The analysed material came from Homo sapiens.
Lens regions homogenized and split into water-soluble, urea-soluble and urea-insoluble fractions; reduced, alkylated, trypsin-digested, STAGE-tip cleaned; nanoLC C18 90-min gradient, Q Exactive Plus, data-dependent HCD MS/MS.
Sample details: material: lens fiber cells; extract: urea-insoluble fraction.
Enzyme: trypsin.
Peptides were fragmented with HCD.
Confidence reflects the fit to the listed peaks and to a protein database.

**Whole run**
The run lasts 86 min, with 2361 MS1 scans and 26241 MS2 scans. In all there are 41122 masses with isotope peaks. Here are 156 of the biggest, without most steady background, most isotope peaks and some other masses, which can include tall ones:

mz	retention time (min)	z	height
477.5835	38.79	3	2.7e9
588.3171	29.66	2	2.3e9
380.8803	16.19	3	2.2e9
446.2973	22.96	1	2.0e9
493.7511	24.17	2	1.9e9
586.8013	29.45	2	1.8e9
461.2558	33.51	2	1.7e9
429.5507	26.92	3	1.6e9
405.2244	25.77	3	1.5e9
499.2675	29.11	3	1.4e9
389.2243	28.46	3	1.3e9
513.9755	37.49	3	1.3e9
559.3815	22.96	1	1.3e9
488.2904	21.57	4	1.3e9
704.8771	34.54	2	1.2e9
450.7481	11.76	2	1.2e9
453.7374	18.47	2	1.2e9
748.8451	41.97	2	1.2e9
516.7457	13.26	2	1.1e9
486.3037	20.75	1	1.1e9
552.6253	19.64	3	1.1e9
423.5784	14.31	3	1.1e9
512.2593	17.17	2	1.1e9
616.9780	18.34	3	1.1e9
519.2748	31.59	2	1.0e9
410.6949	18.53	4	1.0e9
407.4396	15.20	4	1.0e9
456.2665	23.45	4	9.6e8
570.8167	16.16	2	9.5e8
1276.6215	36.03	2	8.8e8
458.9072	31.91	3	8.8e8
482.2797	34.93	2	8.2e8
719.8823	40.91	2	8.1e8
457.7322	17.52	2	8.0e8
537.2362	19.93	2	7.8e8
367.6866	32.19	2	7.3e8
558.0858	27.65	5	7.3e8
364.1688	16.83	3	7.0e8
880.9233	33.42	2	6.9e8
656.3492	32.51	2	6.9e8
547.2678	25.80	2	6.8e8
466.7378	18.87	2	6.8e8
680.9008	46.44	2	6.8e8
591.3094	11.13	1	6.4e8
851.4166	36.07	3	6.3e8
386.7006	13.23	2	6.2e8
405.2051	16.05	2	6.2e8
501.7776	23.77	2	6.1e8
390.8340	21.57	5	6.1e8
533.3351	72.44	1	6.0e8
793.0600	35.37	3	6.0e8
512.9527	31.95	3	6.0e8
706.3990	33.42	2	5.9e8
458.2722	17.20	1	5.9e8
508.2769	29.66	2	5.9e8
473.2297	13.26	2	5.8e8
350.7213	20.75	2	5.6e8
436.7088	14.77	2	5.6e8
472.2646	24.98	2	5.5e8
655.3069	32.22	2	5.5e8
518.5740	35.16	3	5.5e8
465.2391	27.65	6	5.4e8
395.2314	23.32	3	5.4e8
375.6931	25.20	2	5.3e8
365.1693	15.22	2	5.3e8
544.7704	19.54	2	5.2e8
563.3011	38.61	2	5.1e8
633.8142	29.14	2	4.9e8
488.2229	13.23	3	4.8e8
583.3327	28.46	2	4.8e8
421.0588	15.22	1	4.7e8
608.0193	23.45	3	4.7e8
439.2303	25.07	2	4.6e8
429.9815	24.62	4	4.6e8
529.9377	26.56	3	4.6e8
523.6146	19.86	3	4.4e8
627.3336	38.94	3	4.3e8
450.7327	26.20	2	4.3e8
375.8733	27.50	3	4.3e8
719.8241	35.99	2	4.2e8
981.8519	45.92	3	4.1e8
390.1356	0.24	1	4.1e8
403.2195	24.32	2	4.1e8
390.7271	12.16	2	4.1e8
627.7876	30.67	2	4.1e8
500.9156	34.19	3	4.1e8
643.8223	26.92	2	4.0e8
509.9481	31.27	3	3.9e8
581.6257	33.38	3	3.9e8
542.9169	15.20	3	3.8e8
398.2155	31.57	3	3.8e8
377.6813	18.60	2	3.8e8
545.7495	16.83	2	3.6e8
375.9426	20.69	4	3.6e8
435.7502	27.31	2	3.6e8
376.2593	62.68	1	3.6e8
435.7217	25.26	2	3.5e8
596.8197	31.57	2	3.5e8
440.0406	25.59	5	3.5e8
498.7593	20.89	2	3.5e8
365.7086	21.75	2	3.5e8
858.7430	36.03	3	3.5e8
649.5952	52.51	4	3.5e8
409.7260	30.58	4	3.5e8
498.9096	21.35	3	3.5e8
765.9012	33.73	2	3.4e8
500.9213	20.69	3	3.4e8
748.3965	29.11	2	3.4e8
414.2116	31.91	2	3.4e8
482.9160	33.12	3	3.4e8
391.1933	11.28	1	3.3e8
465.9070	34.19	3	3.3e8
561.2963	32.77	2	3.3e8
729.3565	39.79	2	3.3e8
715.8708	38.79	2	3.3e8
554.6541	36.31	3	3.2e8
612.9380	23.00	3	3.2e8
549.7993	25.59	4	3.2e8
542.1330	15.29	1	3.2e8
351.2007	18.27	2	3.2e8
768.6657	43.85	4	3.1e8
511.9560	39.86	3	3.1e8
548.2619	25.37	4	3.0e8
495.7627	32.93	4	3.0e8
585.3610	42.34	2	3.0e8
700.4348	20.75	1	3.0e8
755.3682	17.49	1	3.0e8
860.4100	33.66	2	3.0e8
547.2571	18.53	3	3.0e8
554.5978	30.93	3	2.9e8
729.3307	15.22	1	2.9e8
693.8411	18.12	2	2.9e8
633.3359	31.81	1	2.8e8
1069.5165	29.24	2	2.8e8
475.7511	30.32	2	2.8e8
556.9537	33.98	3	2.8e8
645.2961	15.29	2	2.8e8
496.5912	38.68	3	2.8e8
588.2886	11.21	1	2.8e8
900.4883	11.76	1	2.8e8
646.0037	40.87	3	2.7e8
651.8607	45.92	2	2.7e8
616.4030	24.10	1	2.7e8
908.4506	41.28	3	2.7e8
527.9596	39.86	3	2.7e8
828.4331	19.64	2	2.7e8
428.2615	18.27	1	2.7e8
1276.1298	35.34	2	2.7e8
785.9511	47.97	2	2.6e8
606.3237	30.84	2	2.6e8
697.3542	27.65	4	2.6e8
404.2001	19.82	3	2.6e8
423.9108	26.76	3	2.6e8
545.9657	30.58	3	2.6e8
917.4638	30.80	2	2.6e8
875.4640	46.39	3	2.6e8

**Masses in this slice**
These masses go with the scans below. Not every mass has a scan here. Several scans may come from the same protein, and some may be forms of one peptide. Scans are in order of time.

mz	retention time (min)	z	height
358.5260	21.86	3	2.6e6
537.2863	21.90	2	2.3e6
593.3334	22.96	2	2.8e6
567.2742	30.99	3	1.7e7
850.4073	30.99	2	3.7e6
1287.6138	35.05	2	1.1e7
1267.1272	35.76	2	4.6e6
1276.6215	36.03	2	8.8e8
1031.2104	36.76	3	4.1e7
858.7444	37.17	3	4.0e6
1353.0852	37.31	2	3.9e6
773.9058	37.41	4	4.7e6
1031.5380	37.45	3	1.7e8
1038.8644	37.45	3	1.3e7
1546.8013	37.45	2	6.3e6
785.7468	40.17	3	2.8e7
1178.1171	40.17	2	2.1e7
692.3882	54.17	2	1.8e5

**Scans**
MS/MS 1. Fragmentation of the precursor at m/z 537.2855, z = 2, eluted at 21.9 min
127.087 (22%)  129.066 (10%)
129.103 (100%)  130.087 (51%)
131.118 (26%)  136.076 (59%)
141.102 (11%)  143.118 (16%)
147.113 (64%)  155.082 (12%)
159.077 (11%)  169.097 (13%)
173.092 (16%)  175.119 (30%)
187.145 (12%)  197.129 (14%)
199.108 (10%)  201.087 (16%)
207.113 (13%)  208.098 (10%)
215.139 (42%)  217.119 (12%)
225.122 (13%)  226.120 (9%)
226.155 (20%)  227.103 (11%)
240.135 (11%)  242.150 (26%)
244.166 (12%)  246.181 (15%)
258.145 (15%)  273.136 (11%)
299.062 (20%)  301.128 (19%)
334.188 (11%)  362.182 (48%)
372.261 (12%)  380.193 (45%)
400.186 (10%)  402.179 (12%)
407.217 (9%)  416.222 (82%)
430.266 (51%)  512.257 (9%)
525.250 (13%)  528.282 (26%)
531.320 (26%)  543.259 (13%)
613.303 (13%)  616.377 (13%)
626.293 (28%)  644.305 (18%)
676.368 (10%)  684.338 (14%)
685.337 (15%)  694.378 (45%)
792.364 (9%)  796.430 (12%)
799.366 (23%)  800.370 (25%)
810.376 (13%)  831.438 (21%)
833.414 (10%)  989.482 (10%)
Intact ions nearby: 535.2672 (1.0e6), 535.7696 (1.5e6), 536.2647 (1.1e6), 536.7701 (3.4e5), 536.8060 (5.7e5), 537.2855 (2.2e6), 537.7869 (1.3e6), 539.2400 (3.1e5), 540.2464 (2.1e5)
Ranked matches:
* EIHYTPSVK - almost certain, 99%
From: Cell adhesion molecule 2 (CADM2, Q8N3J6)
Matched peaks: y1 = 147.113, y2 = 246.181, y4 = 430.266, y5 = 531.320, y6 = 694.378, y7 = 831.438, y7²⁺ = 416.222, b3 = 380.193, b4 = 543.259, b5 = 644.305, y1-H2O = 129.103, y1-NH3 = 130.087, y6-H2O = 676.368, y7-H2O²⁺ = 407.217, b2-H2O = 225.122, b3-H2O = 362.182, b4-H2O = 525.250, b5-H2O = 626.293, b7-H2O = 810.376, a2 = 215.139, prec-H2O²⁺ = 528.282, int. TP = 199.108, int. HY-CO = 273.136, int. HY = 301.128, int. HYT = 402.179, immonium Y = 136.076

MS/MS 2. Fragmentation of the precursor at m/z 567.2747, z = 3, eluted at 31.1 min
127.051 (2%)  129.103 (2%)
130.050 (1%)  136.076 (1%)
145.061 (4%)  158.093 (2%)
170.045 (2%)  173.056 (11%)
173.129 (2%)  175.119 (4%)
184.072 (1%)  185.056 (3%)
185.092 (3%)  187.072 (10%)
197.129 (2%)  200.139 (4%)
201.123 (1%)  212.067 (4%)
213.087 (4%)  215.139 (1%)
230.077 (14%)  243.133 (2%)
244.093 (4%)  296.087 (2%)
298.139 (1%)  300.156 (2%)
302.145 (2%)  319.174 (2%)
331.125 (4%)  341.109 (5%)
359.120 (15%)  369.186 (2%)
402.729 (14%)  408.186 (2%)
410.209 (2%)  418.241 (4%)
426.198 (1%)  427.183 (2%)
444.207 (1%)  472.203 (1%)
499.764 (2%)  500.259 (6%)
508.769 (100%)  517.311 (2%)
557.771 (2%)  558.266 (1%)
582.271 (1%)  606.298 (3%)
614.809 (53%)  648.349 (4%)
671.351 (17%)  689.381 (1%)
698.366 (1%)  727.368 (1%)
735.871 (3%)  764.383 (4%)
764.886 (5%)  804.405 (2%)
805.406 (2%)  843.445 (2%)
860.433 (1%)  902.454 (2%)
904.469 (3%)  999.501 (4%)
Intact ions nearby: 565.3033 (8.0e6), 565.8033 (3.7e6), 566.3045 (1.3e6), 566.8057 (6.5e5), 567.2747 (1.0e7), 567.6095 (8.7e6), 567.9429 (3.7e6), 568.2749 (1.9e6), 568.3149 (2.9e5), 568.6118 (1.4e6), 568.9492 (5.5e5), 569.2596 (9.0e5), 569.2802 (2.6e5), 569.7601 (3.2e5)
Ranked matches:
* DGGELPDPDRMVVSGR - almost certain, 99%
From: Cell adhesion molecule 2 (CADM2, Q8N3J6)
Matched peaks: y1 = 175.119, y3 = 319.174, y4 = 418.241, y5 = 517.311, y6 = 648.349, y7²⁺ = 402.729, y9²⁺ = 508.769, y11²⁺ = 614.809, y12²⁺ = 671.351, y13²⁺ = 735.871, y14²⁺ = 764.383, b2 = 173.056, b3 = 230.077, b4 = 359.120, b5 = 472.203, y1-NH3 = 158.093, y3-NH3 = 302.145, y8-NH3 = 902.454, y9-NH3 = 999.501, y9-H2O²⁺ = 499.764, y9-NH3²⁺ = 500.259, y10-NH3²⁺ = 557.771, y11-NH3²⁺ = 606.298, b3-H2O = 212.067, b4-H2O = 341.109, a2 = 145.061, a4 = 331.125, a5 = 444.207, int. PD-CO = 185.092, int. GE = 187.072, int. PD = 213.087, int. EL-CO = 215.139, int. EL = 243.133, int. GGE = 244.093, int. GEL = 300.156, int. PDR = 369.186, int. PDRMVV = 698.366, y14²⁺+i = 764.886

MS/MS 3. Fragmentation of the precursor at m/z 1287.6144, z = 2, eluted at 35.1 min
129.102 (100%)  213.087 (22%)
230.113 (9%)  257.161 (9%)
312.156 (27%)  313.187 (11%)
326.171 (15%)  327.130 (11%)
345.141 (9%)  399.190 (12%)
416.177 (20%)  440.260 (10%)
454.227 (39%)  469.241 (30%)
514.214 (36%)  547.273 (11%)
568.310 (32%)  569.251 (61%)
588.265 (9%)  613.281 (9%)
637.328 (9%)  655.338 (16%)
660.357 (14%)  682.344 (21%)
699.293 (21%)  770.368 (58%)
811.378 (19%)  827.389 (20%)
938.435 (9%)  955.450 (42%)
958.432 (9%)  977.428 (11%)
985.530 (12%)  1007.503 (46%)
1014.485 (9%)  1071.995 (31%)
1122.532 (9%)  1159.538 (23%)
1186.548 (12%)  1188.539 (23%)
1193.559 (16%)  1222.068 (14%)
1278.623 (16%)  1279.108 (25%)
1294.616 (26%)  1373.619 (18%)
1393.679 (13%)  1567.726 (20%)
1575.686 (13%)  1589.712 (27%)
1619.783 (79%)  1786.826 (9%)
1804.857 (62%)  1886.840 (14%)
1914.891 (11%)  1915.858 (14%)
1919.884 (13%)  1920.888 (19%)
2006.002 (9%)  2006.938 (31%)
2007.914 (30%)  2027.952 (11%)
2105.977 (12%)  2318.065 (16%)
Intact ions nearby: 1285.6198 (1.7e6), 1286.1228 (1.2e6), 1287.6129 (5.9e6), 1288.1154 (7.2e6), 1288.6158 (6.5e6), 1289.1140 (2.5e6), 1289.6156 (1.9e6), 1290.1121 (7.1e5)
Ranked matches:
* GAKPDVSNGQPEVTGEPVELNTQAL plus an aluminium ion in place of three protons (+23.958 Da), site not determined - about even, 40%
From: Lens fiber major intrinsic protein (MIP, P30301), if the peptide is right
Matched peaks: y18 = 1919.884, y19 = 2006.938, y20 = 2105.977, y22 = 2318.065, b3 = 257.161, b5 = 469.241, b6 = 568.310, b7 = 655.338, b18 = 1786.826, b19 = 1915.858, b19²⁺ = 958.432, b21²⁺ = 1071.995, b22²⁺ = 1122.532, b23²⁺ = 1186.548, b24²⁺ = 1222.068, y3-H2O = 313.187, b7-H2O = 637.328, prec-H2O²⁺ = 1278.623, prec-NH3²⁺ = 1279.108, int. PDV = 312.156, int. EPV = 326.171, int. PDVS = 399.190, int. DVSN = 416.177, y18+i = 1920.888

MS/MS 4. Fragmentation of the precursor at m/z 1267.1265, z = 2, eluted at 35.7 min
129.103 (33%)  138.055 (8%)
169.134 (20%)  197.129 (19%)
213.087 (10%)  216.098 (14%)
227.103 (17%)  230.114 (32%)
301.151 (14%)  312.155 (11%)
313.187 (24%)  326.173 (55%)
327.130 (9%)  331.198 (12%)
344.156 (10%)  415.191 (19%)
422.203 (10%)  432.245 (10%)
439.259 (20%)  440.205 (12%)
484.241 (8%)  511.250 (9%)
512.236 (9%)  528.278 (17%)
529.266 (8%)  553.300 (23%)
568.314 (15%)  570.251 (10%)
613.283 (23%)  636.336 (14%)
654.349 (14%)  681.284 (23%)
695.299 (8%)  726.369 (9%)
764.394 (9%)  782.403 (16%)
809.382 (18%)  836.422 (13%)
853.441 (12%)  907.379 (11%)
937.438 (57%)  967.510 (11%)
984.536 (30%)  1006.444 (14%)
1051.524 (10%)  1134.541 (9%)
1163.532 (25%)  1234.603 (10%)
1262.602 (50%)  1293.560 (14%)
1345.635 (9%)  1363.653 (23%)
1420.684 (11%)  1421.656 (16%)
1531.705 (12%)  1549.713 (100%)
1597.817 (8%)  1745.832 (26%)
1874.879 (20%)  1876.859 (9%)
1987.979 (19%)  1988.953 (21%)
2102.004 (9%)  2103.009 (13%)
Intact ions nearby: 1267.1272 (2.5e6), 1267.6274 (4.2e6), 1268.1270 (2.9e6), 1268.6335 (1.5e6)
Ranked matches:
* GAKPDVSN[Ammonia-loss]GQPEVTGEPVELNTQAL - more likely than not, 65%
From: Lens fiber major intrinsic protein (MIP, P30301), if the peptide is right
Matched peaks: y3 = 331.198, y4 = 432.245, y9 = 984.536, b6 = 568.314, b9 = 809.382, b10 = 937.438, b12 = 1163.532, b13 = 1262.602, b14 = 1363.653, b16 = 1549.713, b18 = 1745.832, b19 = 1874.879, b20 = 1987.979, b21 = 2102.004, y3-H2O = 313.187, y5-H2O = 528.278, y5-NH3 = 529.266, y9-NH3 = 967.510, b14-H2O = 1345.635, b16-H2O = 1531.705, a13 = 1234.603, int. PV-CO = 169.134, int. PV = 197.129, int. PD = 213.087, int. NT = 216.098, int. PE = 227.103, int. TQ = 230.114, int. TQA = 301.151, int. PDV = 312.155, int. PEV = 326.173, int. NTQ = 344.156, int. NTQA = 415.191, int. PEVTG = 484.241, int. PVELN = 553.300, int. PEVTGE = 613.283, int. PVELNT = 654.349, b21+i = 2103.009

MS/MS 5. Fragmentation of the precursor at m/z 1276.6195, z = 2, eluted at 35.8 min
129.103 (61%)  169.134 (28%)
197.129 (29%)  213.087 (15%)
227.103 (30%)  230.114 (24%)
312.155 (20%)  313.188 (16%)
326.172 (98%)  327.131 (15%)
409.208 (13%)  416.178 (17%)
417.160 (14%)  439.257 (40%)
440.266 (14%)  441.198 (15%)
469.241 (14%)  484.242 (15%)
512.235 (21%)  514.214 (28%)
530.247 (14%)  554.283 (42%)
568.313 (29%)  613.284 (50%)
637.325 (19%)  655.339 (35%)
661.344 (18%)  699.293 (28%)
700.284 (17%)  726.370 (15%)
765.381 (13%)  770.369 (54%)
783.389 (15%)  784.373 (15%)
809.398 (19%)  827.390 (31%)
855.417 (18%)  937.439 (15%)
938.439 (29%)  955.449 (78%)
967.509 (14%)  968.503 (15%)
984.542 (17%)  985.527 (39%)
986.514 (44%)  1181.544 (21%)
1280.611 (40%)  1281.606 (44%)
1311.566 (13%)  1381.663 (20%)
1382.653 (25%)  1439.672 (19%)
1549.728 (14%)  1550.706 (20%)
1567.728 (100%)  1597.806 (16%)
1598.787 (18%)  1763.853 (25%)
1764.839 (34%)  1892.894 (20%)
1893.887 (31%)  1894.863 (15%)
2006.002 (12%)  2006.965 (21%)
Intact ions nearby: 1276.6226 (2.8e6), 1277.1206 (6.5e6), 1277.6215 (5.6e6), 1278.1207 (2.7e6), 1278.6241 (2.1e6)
Ranked matches:
* GAKPDVSN[Deamidated]GQPEVTGEPVELN[Deamidated]TQAL - more likely than not, 80%
* GAKPDVSN[Deamidated]GQPEVTGEPVELNTQ[Deamidated]AL - less likely, 20%
The fragments leave the site open.
From: Lens fiber major intrinsic protein (MIP, P30301)
Matched peaks, taking the likeliest candidate: y9 = 985.527, y15 = 1597.806, b5 = 469.241, b6 = 568.313, b7 = 655.339, b8 = 770.369, b9 = 827.390, b10 = 955.449, b12 = 1181.544, b13 = 1280.611, b14 = 1381.663, b16 = 1567.728, b16²⁺ = 784.373, b18 = 1763.853, b19 = 1892.894, b20 = 2006.002, y3-H2O = 313.188, y5-NH3 = 530.247, y9-H2O = 967.509, y9-NH3 = 968.503, b7-H2O = 637.325, b10-H2O = 937.439, b16-H2O = 1549.728, b16-NH3 = 1550.706, int. PV-CO = 169.134, int. PV = 197.129, int. PD = 213.087, int. PE = 227.103, int. TQ = 230.114, int. PDV = 312.155, int. PEV = 326.172, int. N[Deamidated]TQA = 416.178, int. DVSN[Deamidated] = 417.160, int. PVEL = 439.257, int. PEVTG = 484.242, int. PDVSN[Deamidated] = 514.214, int. PVELN[Deamidated] = 554.283, int. PEVTGE = 613.284, b13+i = 1281.606, b19+i = 1893.887

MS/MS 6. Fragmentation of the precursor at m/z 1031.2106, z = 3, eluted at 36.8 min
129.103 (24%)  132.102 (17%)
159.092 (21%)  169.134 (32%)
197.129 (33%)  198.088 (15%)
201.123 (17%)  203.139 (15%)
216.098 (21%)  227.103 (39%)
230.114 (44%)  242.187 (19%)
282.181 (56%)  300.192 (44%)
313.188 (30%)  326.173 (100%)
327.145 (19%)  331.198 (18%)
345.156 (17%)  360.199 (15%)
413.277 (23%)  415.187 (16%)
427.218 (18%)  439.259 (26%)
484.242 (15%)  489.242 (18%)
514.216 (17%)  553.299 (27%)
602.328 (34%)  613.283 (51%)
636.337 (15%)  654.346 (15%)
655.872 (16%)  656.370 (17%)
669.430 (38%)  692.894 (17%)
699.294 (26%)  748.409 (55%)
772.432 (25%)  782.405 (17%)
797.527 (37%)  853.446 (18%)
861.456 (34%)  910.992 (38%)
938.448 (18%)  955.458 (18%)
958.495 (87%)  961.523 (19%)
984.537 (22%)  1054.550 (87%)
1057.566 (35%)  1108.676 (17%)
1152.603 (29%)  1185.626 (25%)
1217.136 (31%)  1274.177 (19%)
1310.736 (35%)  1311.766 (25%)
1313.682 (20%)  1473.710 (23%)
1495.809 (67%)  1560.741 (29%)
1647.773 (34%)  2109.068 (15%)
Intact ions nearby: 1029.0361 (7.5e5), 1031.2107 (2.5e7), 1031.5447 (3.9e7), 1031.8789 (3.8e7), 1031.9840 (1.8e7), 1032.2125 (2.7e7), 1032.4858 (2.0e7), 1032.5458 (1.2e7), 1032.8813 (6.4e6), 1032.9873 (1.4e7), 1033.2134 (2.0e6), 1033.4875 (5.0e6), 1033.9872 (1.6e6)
Ranked matches:
* LSVLKGAKPDVSN[Deamidated]GQPEVTGEPVELNTQAL - almost certain, 98%
From: Lens fiber major intrinsic protein (MIP, P30301)
Matched peaks: y1 = 132.102, y2 = 203.139, y3 = 331.198, y9 = 984.537, b2 = 201.123, b3 = 300.192, b4 = 413.277, b7 = 669.430, b8 = 797.527, b11 = 1108.676, b13 = 1310.736, b13²⁺ = 655.872, b15 = 1495.809, b15²⁺ = 748.409, b17²⁺ = 861.456, b18²⁺ = 910.992, b19²⁺ = 961.523, b21²⁺ = 1054.550, b23²⁺ = 1152.603, b24²⁺ = 1217.136, y3-H2O = 313.188, b3-H2O = 282.181, int. PEV = 326.173, int. PEVT = 427.218, int. PVEL = 439.259, int. PEVTG = 484.242, int. PDVSN[Deamidated] = 514.216, int. PVELN = 553.299, int. PEVTGE = 613.283, int. PVELNT = 654.346, b13²⁺+i = 656.370

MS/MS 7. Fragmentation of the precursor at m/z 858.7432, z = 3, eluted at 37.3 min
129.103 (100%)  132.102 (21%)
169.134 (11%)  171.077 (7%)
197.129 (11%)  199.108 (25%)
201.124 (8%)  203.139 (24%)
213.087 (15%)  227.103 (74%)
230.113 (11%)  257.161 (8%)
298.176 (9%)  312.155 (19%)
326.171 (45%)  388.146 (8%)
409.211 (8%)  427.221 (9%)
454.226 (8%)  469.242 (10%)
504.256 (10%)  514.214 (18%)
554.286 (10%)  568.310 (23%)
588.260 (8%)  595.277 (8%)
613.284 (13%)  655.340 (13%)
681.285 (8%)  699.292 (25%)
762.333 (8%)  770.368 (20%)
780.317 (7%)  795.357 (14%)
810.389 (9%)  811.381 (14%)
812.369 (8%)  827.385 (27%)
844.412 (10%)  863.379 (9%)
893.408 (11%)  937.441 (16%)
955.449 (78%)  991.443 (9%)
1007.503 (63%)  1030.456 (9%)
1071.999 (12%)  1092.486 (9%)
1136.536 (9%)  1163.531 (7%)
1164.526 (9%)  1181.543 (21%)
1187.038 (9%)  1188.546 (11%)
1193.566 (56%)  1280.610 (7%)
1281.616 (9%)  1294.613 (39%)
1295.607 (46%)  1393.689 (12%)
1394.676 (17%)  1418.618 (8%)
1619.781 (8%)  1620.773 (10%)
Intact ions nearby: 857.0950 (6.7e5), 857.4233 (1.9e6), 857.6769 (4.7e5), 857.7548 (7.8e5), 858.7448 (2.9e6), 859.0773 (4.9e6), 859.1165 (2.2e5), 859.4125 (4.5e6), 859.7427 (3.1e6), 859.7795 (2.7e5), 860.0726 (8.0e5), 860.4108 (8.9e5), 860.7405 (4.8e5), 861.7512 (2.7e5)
Ranked matches:
* GAKPDVSNGQPEVTGEPVELNTQAL, carrying an aluminium ion in place of three protons (+23.958 Da) at an undetermined site - about even, 40%
From: Lens fiber major intrinsic protein (MIP, P30301), if the peptide is right
Matched peaks: y1 = 132.102, y2 = 203.139, y7 = 812.369, y12 = 1295.607, y13 = 1394.676, y15 = 1620.773, b3 = 257.161, b5 = 469.242, b6 = 568.310, b7 = 655.340, b21²⁺ = 1071.999, b10-NH3 = 937.441, b12-NH3 = 1163.531, b12-NH3+i = 1164.526

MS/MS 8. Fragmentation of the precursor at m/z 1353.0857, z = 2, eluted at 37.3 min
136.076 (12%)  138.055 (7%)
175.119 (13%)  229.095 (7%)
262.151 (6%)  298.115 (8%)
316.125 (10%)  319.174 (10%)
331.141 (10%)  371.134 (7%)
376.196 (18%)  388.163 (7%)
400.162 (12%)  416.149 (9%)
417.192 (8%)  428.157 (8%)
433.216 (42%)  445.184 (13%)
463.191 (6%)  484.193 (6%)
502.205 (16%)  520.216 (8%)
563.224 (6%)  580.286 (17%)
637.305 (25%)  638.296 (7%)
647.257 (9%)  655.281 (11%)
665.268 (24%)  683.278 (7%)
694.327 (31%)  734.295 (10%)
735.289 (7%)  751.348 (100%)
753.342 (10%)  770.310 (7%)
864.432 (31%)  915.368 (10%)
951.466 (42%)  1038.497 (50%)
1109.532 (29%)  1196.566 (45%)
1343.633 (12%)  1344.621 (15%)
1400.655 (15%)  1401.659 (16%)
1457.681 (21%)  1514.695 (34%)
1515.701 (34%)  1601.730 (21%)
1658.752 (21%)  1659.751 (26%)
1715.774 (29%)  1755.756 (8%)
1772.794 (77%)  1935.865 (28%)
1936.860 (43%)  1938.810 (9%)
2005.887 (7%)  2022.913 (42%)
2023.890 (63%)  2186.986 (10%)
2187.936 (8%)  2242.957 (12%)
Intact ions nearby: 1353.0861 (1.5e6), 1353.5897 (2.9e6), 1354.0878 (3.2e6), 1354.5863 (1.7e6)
Ranked matches:
* GGGGSFGYSYGGGSGGGFSASSLGGGFGGGSR - almost certain, 99%
From: Keratin, type I cytoskeletal 9 (KRT9, P35527) (or a close relative), a common contaminant
Matched peaks: y1 = 175.119, y2 = 262.151, y3 = 319.174, y4 = 376.196, y5 = 433.216, y6 = 580.286, y7 = 637.305, y8 = 694.327, y9 = 751.348, y10 = 864.432, y11 = 951.466, y12 = 1038.497, y13 = 1109.532, y14 = 1196.566, y15 = 1343.633, y16 = 1400.655, y17 = 1457.681, y18 = 1514.695, y19 = 1601.730, y20 = 1658.752, y21 = 1715.774, y22 = 1772.794, y23 = 1935.865, y26 = 2242.957, b4 = 229.095, b5 = 316.125, b6 = 463.191, b7 = 520.216, b8 = 683.278, b9 = 770.310, y22-NH3 = 1755.756, b5-H2O = 298.115, b6-H2O = 445.184, b7-H2O = 502.205, b8-H2O = 665.268, b10-H2O = 915.368, a8 = 655.281, immonium Y = 136.076, y16+i = 1401.659, y18+i = 1515.701, y20+i = 1659.751, y23+i = 1936.860

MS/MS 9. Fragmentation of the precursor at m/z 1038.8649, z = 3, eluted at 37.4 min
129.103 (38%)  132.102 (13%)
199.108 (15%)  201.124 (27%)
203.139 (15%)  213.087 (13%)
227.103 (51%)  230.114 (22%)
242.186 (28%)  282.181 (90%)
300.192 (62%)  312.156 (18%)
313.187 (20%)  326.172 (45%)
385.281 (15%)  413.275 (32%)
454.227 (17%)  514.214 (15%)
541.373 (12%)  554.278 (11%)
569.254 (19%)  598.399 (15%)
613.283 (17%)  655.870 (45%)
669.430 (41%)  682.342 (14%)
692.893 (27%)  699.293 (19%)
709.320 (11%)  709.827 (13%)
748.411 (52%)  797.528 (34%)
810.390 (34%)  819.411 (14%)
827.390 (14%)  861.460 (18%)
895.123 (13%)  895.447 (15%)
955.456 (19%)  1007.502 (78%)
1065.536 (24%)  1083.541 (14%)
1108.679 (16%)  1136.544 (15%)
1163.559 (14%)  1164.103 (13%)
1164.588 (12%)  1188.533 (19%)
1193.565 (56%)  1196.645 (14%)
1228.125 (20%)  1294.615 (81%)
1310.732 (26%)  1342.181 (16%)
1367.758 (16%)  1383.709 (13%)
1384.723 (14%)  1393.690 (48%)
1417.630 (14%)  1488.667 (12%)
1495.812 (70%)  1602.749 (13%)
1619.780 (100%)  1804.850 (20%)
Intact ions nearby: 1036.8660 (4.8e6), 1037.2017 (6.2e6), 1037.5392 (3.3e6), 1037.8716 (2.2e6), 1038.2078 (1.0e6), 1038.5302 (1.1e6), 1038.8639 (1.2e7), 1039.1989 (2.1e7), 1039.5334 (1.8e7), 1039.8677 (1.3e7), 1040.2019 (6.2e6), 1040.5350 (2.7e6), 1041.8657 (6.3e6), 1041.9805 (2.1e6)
Ranked matches:
* LSVLKGAKPDVSNGQPEVTGEPVELNTQAL, carrying an aluminium ion in place of three protons (+23.958 Da) at an undetermined site - about even, 40%
From: Lens fiber major intrinsic protein (MIP, P30301), if the peptide is right
Matched peaks: y1 = 132.102, y2 = 203.139, b2 = 201.124, b3 = 300.192, b4 = 413.275, b5 = 541.373, b6 = 598.399, b7 = 669.430, b8 = 797.528, b11 = 1108.679, b23²⁺ = 1164.103, b26²⁺ = 1342.181, y3-H2O = 313.187, y15-H2O = 1602.749, b3-H2O = 282.181, b27-H2O²⁺ = 1383.709, a4 = 385.281, int. PDV = 312.156, int. EPV = 326.172

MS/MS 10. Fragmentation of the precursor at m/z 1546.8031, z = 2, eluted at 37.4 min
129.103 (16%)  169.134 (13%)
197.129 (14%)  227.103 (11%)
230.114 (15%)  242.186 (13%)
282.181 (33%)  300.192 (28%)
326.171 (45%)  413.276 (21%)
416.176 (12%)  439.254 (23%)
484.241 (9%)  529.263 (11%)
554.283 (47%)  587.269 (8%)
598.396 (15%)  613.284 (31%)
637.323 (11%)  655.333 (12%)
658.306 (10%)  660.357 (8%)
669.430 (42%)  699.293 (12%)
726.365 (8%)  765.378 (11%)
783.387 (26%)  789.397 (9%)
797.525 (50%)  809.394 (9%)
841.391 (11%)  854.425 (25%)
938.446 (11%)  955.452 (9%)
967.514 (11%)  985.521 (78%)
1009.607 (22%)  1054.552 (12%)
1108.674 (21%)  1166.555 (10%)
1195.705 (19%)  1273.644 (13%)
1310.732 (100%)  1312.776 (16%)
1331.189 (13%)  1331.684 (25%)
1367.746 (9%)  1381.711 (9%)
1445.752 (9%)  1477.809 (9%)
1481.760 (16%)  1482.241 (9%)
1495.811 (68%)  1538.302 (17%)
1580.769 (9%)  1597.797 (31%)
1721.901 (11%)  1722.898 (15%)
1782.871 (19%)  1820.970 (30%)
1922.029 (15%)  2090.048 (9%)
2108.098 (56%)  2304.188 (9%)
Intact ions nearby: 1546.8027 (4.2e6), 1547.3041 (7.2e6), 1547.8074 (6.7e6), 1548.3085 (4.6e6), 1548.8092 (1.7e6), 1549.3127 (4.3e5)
Against scan 6, this peptide measures about 0.98 Da heavier. The peaks in common include scan 6's b3, b4, b7, b8, b11, b13, b15 and b21²⁺. Moved by the same mass: that scan's y9 to 985.521.
Ranked matches:
* LSVLKGAKPDVSN[Deamidated]GQPEVTGEPVELN[Deamidated]TQAL - almost certain, 99%
From: Lens fiber major intrinsic protein (MIP, P30301)
Matched peaks: y6 = 660.357, y7 = 789.397, y9 = 985.521, y15 = 1597.797, y17 = 1782.871, b3 = 300.192, b4 = 413.276, b6 = 598.396, b7 = 669.430, b8 = 797.525, b10 = 1009.607, b11 = 1108.674, b12 = 1195.705, b13 = 1310.732, b14 = 1367.746, b15 = 1495.811, b17 = 1721.901, b18 = 1820.970, b19 = 1922.029, b21 = 2108.098, b21²⁺ = 1054.552, b23 = 2304.188, b26²⁺ = 1331.189, b27²⁺ = 1381.711, b28²⁺ = 1445.752, y5-H2O = 529.263, y9-H2O = 967.514, y15-NH3 = 1580.769, y29-NH3²⁺ = 1481.760, b3-H2O = 282.181, b15-H2O = 1477.809, prec-NH3²⁺ = 1538.302, int. PV-CO = 169.134, int. PV = 197.129, int. PE = 227.103, int. TQ = 230.114, int. LK = 242.186, int. PEV = 326.171, int. N[Deamidated]TQA = 416.176, int. PVEL = 439.254, int. PEVTG = 484.241, int. PVELN[Deamidated] = 554.283, int. PEVTGE = 613.284, int. PVELN[Deamidated]T = 655.333, b26²⁺+i = 1331.684, b17+i = 1722.898

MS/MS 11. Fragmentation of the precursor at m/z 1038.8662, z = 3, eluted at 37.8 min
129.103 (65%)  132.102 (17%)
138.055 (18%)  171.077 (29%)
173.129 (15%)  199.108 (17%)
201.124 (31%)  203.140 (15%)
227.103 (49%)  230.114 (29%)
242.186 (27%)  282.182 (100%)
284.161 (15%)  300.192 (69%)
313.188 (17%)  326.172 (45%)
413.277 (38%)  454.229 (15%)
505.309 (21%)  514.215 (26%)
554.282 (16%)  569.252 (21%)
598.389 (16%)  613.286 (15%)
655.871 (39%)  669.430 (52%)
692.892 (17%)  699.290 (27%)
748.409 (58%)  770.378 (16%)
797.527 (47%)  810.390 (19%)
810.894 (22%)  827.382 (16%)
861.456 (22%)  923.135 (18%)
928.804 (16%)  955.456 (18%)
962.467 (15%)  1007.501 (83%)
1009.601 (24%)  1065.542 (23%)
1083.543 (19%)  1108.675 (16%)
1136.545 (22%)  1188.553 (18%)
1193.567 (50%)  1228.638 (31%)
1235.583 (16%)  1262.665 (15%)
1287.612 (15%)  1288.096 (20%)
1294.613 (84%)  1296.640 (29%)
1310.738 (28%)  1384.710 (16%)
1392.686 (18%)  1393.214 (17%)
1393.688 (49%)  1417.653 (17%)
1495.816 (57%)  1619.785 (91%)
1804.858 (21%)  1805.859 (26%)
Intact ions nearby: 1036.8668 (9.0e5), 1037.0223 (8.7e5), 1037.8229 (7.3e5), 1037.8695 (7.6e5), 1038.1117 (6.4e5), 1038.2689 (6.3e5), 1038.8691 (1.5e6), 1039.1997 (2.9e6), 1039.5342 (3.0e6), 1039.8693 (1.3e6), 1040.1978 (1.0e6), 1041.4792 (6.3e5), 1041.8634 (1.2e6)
Ranked matches:
* LSVLKGAKPDVSNGQPEVTGEPVELNTQAL with an aluminium ion in place of three protons (+23.958 Da); the site is not settled - about even, 40%
From: Lens fiber major intrinsic protein (MIP, P30301), if the peptide is right
Matched peaks: y1 = 132.102, y2 = 203.140, y17 = 1805.859, y25²⁺ = 1287.612, b2 = 201.124, b3 = 300.192, b4 = 413.277, b6 = 598.389, b7 = 669.430, b8 = 797.527, b10 = 1009.601, b10²⁺ = 505.309, b11 = 1108.675, y3-H2O = 313.188, b3-H2O = 282.182, a2 = 173.129, int. EPV = 326.172

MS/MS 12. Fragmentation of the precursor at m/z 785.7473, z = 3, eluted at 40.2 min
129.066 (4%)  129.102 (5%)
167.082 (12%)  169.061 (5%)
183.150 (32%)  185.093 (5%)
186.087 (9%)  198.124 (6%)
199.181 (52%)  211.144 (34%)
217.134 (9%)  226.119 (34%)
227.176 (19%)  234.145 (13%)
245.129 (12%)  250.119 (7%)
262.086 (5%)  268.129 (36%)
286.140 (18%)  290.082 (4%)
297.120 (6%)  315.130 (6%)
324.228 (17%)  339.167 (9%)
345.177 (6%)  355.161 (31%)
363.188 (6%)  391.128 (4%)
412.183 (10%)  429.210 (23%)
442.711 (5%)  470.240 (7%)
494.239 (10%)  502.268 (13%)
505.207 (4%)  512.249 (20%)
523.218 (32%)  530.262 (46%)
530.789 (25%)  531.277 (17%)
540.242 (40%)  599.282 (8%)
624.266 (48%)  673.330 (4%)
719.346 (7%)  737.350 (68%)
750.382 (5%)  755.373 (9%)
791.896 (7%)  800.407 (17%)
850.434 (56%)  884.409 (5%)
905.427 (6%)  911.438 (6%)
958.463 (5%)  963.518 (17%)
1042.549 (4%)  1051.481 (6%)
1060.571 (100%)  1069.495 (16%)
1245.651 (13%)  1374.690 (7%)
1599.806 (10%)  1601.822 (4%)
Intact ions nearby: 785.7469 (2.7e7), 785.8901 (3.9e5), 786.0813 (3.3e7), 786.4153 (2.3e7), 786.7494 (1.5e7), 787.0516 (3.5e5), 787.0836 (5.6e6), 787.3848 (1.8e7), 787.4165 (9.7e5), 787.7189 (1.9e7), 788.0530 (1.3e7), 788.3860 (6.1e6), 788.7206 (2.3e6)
Ranked matches:
* IIPSTPFPQEGQPLILTC[Carbamidomethyl]ESK - almost certain, 99%
From: Cell adhesion molecule 2 (CADM2, Q8N3J6)
Matched peaks: y2 = 234.145, y3 = 363.188, y4 = 523.218, y5 = 624.266, y6 = 737.350, y7 = 850.434, y8 = 963.518, y9 = 1060.571, y9²⁺ = 530.789, y11 = 1245.651, y12 = 1374.690, y14 = 1599.806, y14²⁺ = 800.407, b2 = 227.176, b3 = 324.228, y1-H2O = 129.102, y3-H2O = 345.177, y4-H2O = 505.207, y6-H2O = 719.346, y14-NH3²⁺ = 791.896, a2 = 199.181, int. PS-H2O = 167.082, int. IP-CO = 183.150, int. PS = 185.093, int. GQ = 186.087, int. PQ-CO = 198.124, int. IP = 211.144, int. PF-CO = 217.134, int. PQ = 226.119, int. PF = 245.129, int. TC[Carbamidomethyl] = 262.086, int. PST-H2O = 268.129, int. PST = 286.140, int. C[Carbamidomethyl]E = 290.082, int. QEG-H2O = 297.120, int. QEG = 315.130, int. PQE = 355.161, int. TC[Carbamidomethyl]E = 391.128, int. PQEG = 412.183, int. PFPQ = 470.240, int. PSTPF = 530.262, int. PQEGQ = 540.242, int. PFPQE = 599.282

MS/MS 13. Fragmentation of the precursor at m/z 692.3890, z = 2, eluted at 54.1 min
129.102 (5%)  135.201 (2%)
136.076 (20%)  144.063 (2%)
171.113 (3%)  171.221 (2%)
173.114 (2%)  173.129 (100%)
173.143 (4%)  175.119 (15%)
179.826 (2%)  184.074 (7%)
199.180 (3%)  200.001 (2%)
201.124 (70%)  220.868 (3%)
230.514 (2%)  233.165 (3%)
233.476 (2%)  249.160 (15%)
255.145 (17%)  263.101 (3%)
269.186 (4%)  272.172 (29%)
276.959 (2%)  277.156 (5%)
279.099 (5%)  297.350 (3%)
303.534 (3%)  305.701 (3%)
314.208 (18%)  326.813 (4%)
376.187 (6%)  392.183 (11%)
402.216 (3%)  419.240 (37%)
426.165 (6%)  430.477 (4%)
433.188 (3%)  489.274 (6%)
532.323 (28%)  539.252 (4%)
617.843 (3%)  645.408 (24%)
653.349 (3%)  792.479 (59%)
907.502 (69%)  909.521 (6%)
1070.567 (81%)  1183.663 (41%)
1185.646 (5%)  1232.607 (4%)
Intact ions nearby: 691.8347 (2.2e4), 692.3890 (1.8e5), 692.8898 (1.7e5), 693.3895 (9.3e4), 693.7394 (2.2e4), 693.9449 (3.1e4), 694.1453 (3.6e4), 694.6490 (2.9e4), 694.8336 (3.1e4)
Ranked matches:
* SLLYDFLLFPR - almost certain, 99%
From: Lens fiber major intrinsic protein (MIP, P30301)
Matched peaks: y1 = 175.119, y2 = 272.172, y3 = 419.240, y4 = 532.323, y5 = 645.408, y6 = 792.479, y7 = 907.502, y8 = 1070.567, b2 = 201.124, b3 = 314.208, y2-NH3 = 255.145, y3-NH3 = 402.216, a2 = 173.129, int. LY-CO = 249.160, int. DF = 263.101, int. LY = 277.156, int. YD = 279.099, int. DFL = 376.187, int. LYD = 392.183, int. YDF = 426.165, int. DFLL = 489.274, int. LYDF = 539.252, immonium Y = 136.076

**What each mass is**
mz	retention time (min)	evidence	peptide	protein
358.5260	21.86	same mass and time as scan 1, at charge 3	EIHYTPSVK	CADM2
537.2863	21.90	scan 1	EIHYTPSVK	CADM2
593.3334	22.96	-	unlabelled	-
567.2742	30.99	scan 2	DGGELPDPDRMVVSGR	CADM2
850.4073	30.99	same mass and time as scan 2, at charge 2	DGGELPDPDRMVVSGR	CADM2
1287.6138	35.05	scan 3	GAKPDVSNGQPEVTGEPVELNTQAL with an aluminium ion in place of three protons (+23.958 Da); the site is not settled (only a guess)	MIP, if the peptide is right
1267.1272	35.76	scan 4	GAKPDVSN[Ammonia-loss]GQPEVTGEPVELNTQAL (uncertain)	MIP, if the peptide is right
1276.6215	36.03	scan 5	GAKPDVSN[Deamidated]GQPEVTGEPVELN[Deamidated]TQAL (site uncertain)	MIP
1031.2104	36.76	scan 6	LSVLKGAKPDVSN[Deamidated]GQPEVTGEPVELNTQAL	MIP
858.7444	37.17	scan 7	GAKPDVSNGQPEVTGEPVELNTQAL and an aluminium ion in place of three protons (+23.958 Da), position not fixed by the fragments (only a guess)	MIP, if the peptide is right
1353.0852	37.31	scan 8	GGGGSFGYSYGGGSGGGFSASSLGGGFGGGSR	KRT9 (or a close relative), a contaminant
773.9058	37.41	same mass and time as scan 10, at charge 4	LSVLKGAKPDVSN[Deamidated]GQPEVTGEPVELN[Deamidated]TQAL	MIP
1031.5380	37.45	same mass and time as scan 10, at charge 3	LSVLKGAKPDVSN[Deamidated]GQPEVTGEPVELN[Deamidated]TQAL	MIP
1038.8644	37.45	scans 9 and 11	LSVLKGAKPDVSNGQPEVTGEPVELNTQAL plus an aluminium ion in place of three protons (+23.958 Da), site not determined (only a guess)	MIP, if the peptide is right
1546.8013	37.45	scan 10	LSVLKGAKPDVSN[Deamidated]GQPEVTGEPVELN[Deamidated]TQAL	MIP
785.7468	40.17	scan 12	IIPSTPFPQEGQPLILTC[Carbamidomethyl]ESK	CADM2
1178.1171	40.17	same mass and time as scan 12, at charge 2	IIPSTPFPQEGQPLILTC[Carbamidomethyl]ESK	CADM2
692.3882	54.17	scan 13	SLLYDFLLFPR	MIP

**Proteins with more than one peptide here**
- Scans 1, 2 and 12: 3 peptides of Cell adhesion molecule 2 (CADM2, Q8N3J6). These scans cover residues 222-251 and 264-279 of its 435 residues.
- Scans 5, 6, 10 and 13: 3 peptides of Lens fiber major intrinsic protein (MIP, P30301). These scans cover residues 216-226 and 234-263 of its 263 residues. Scans 3, 4, 7, 9 and 11 may belong here too.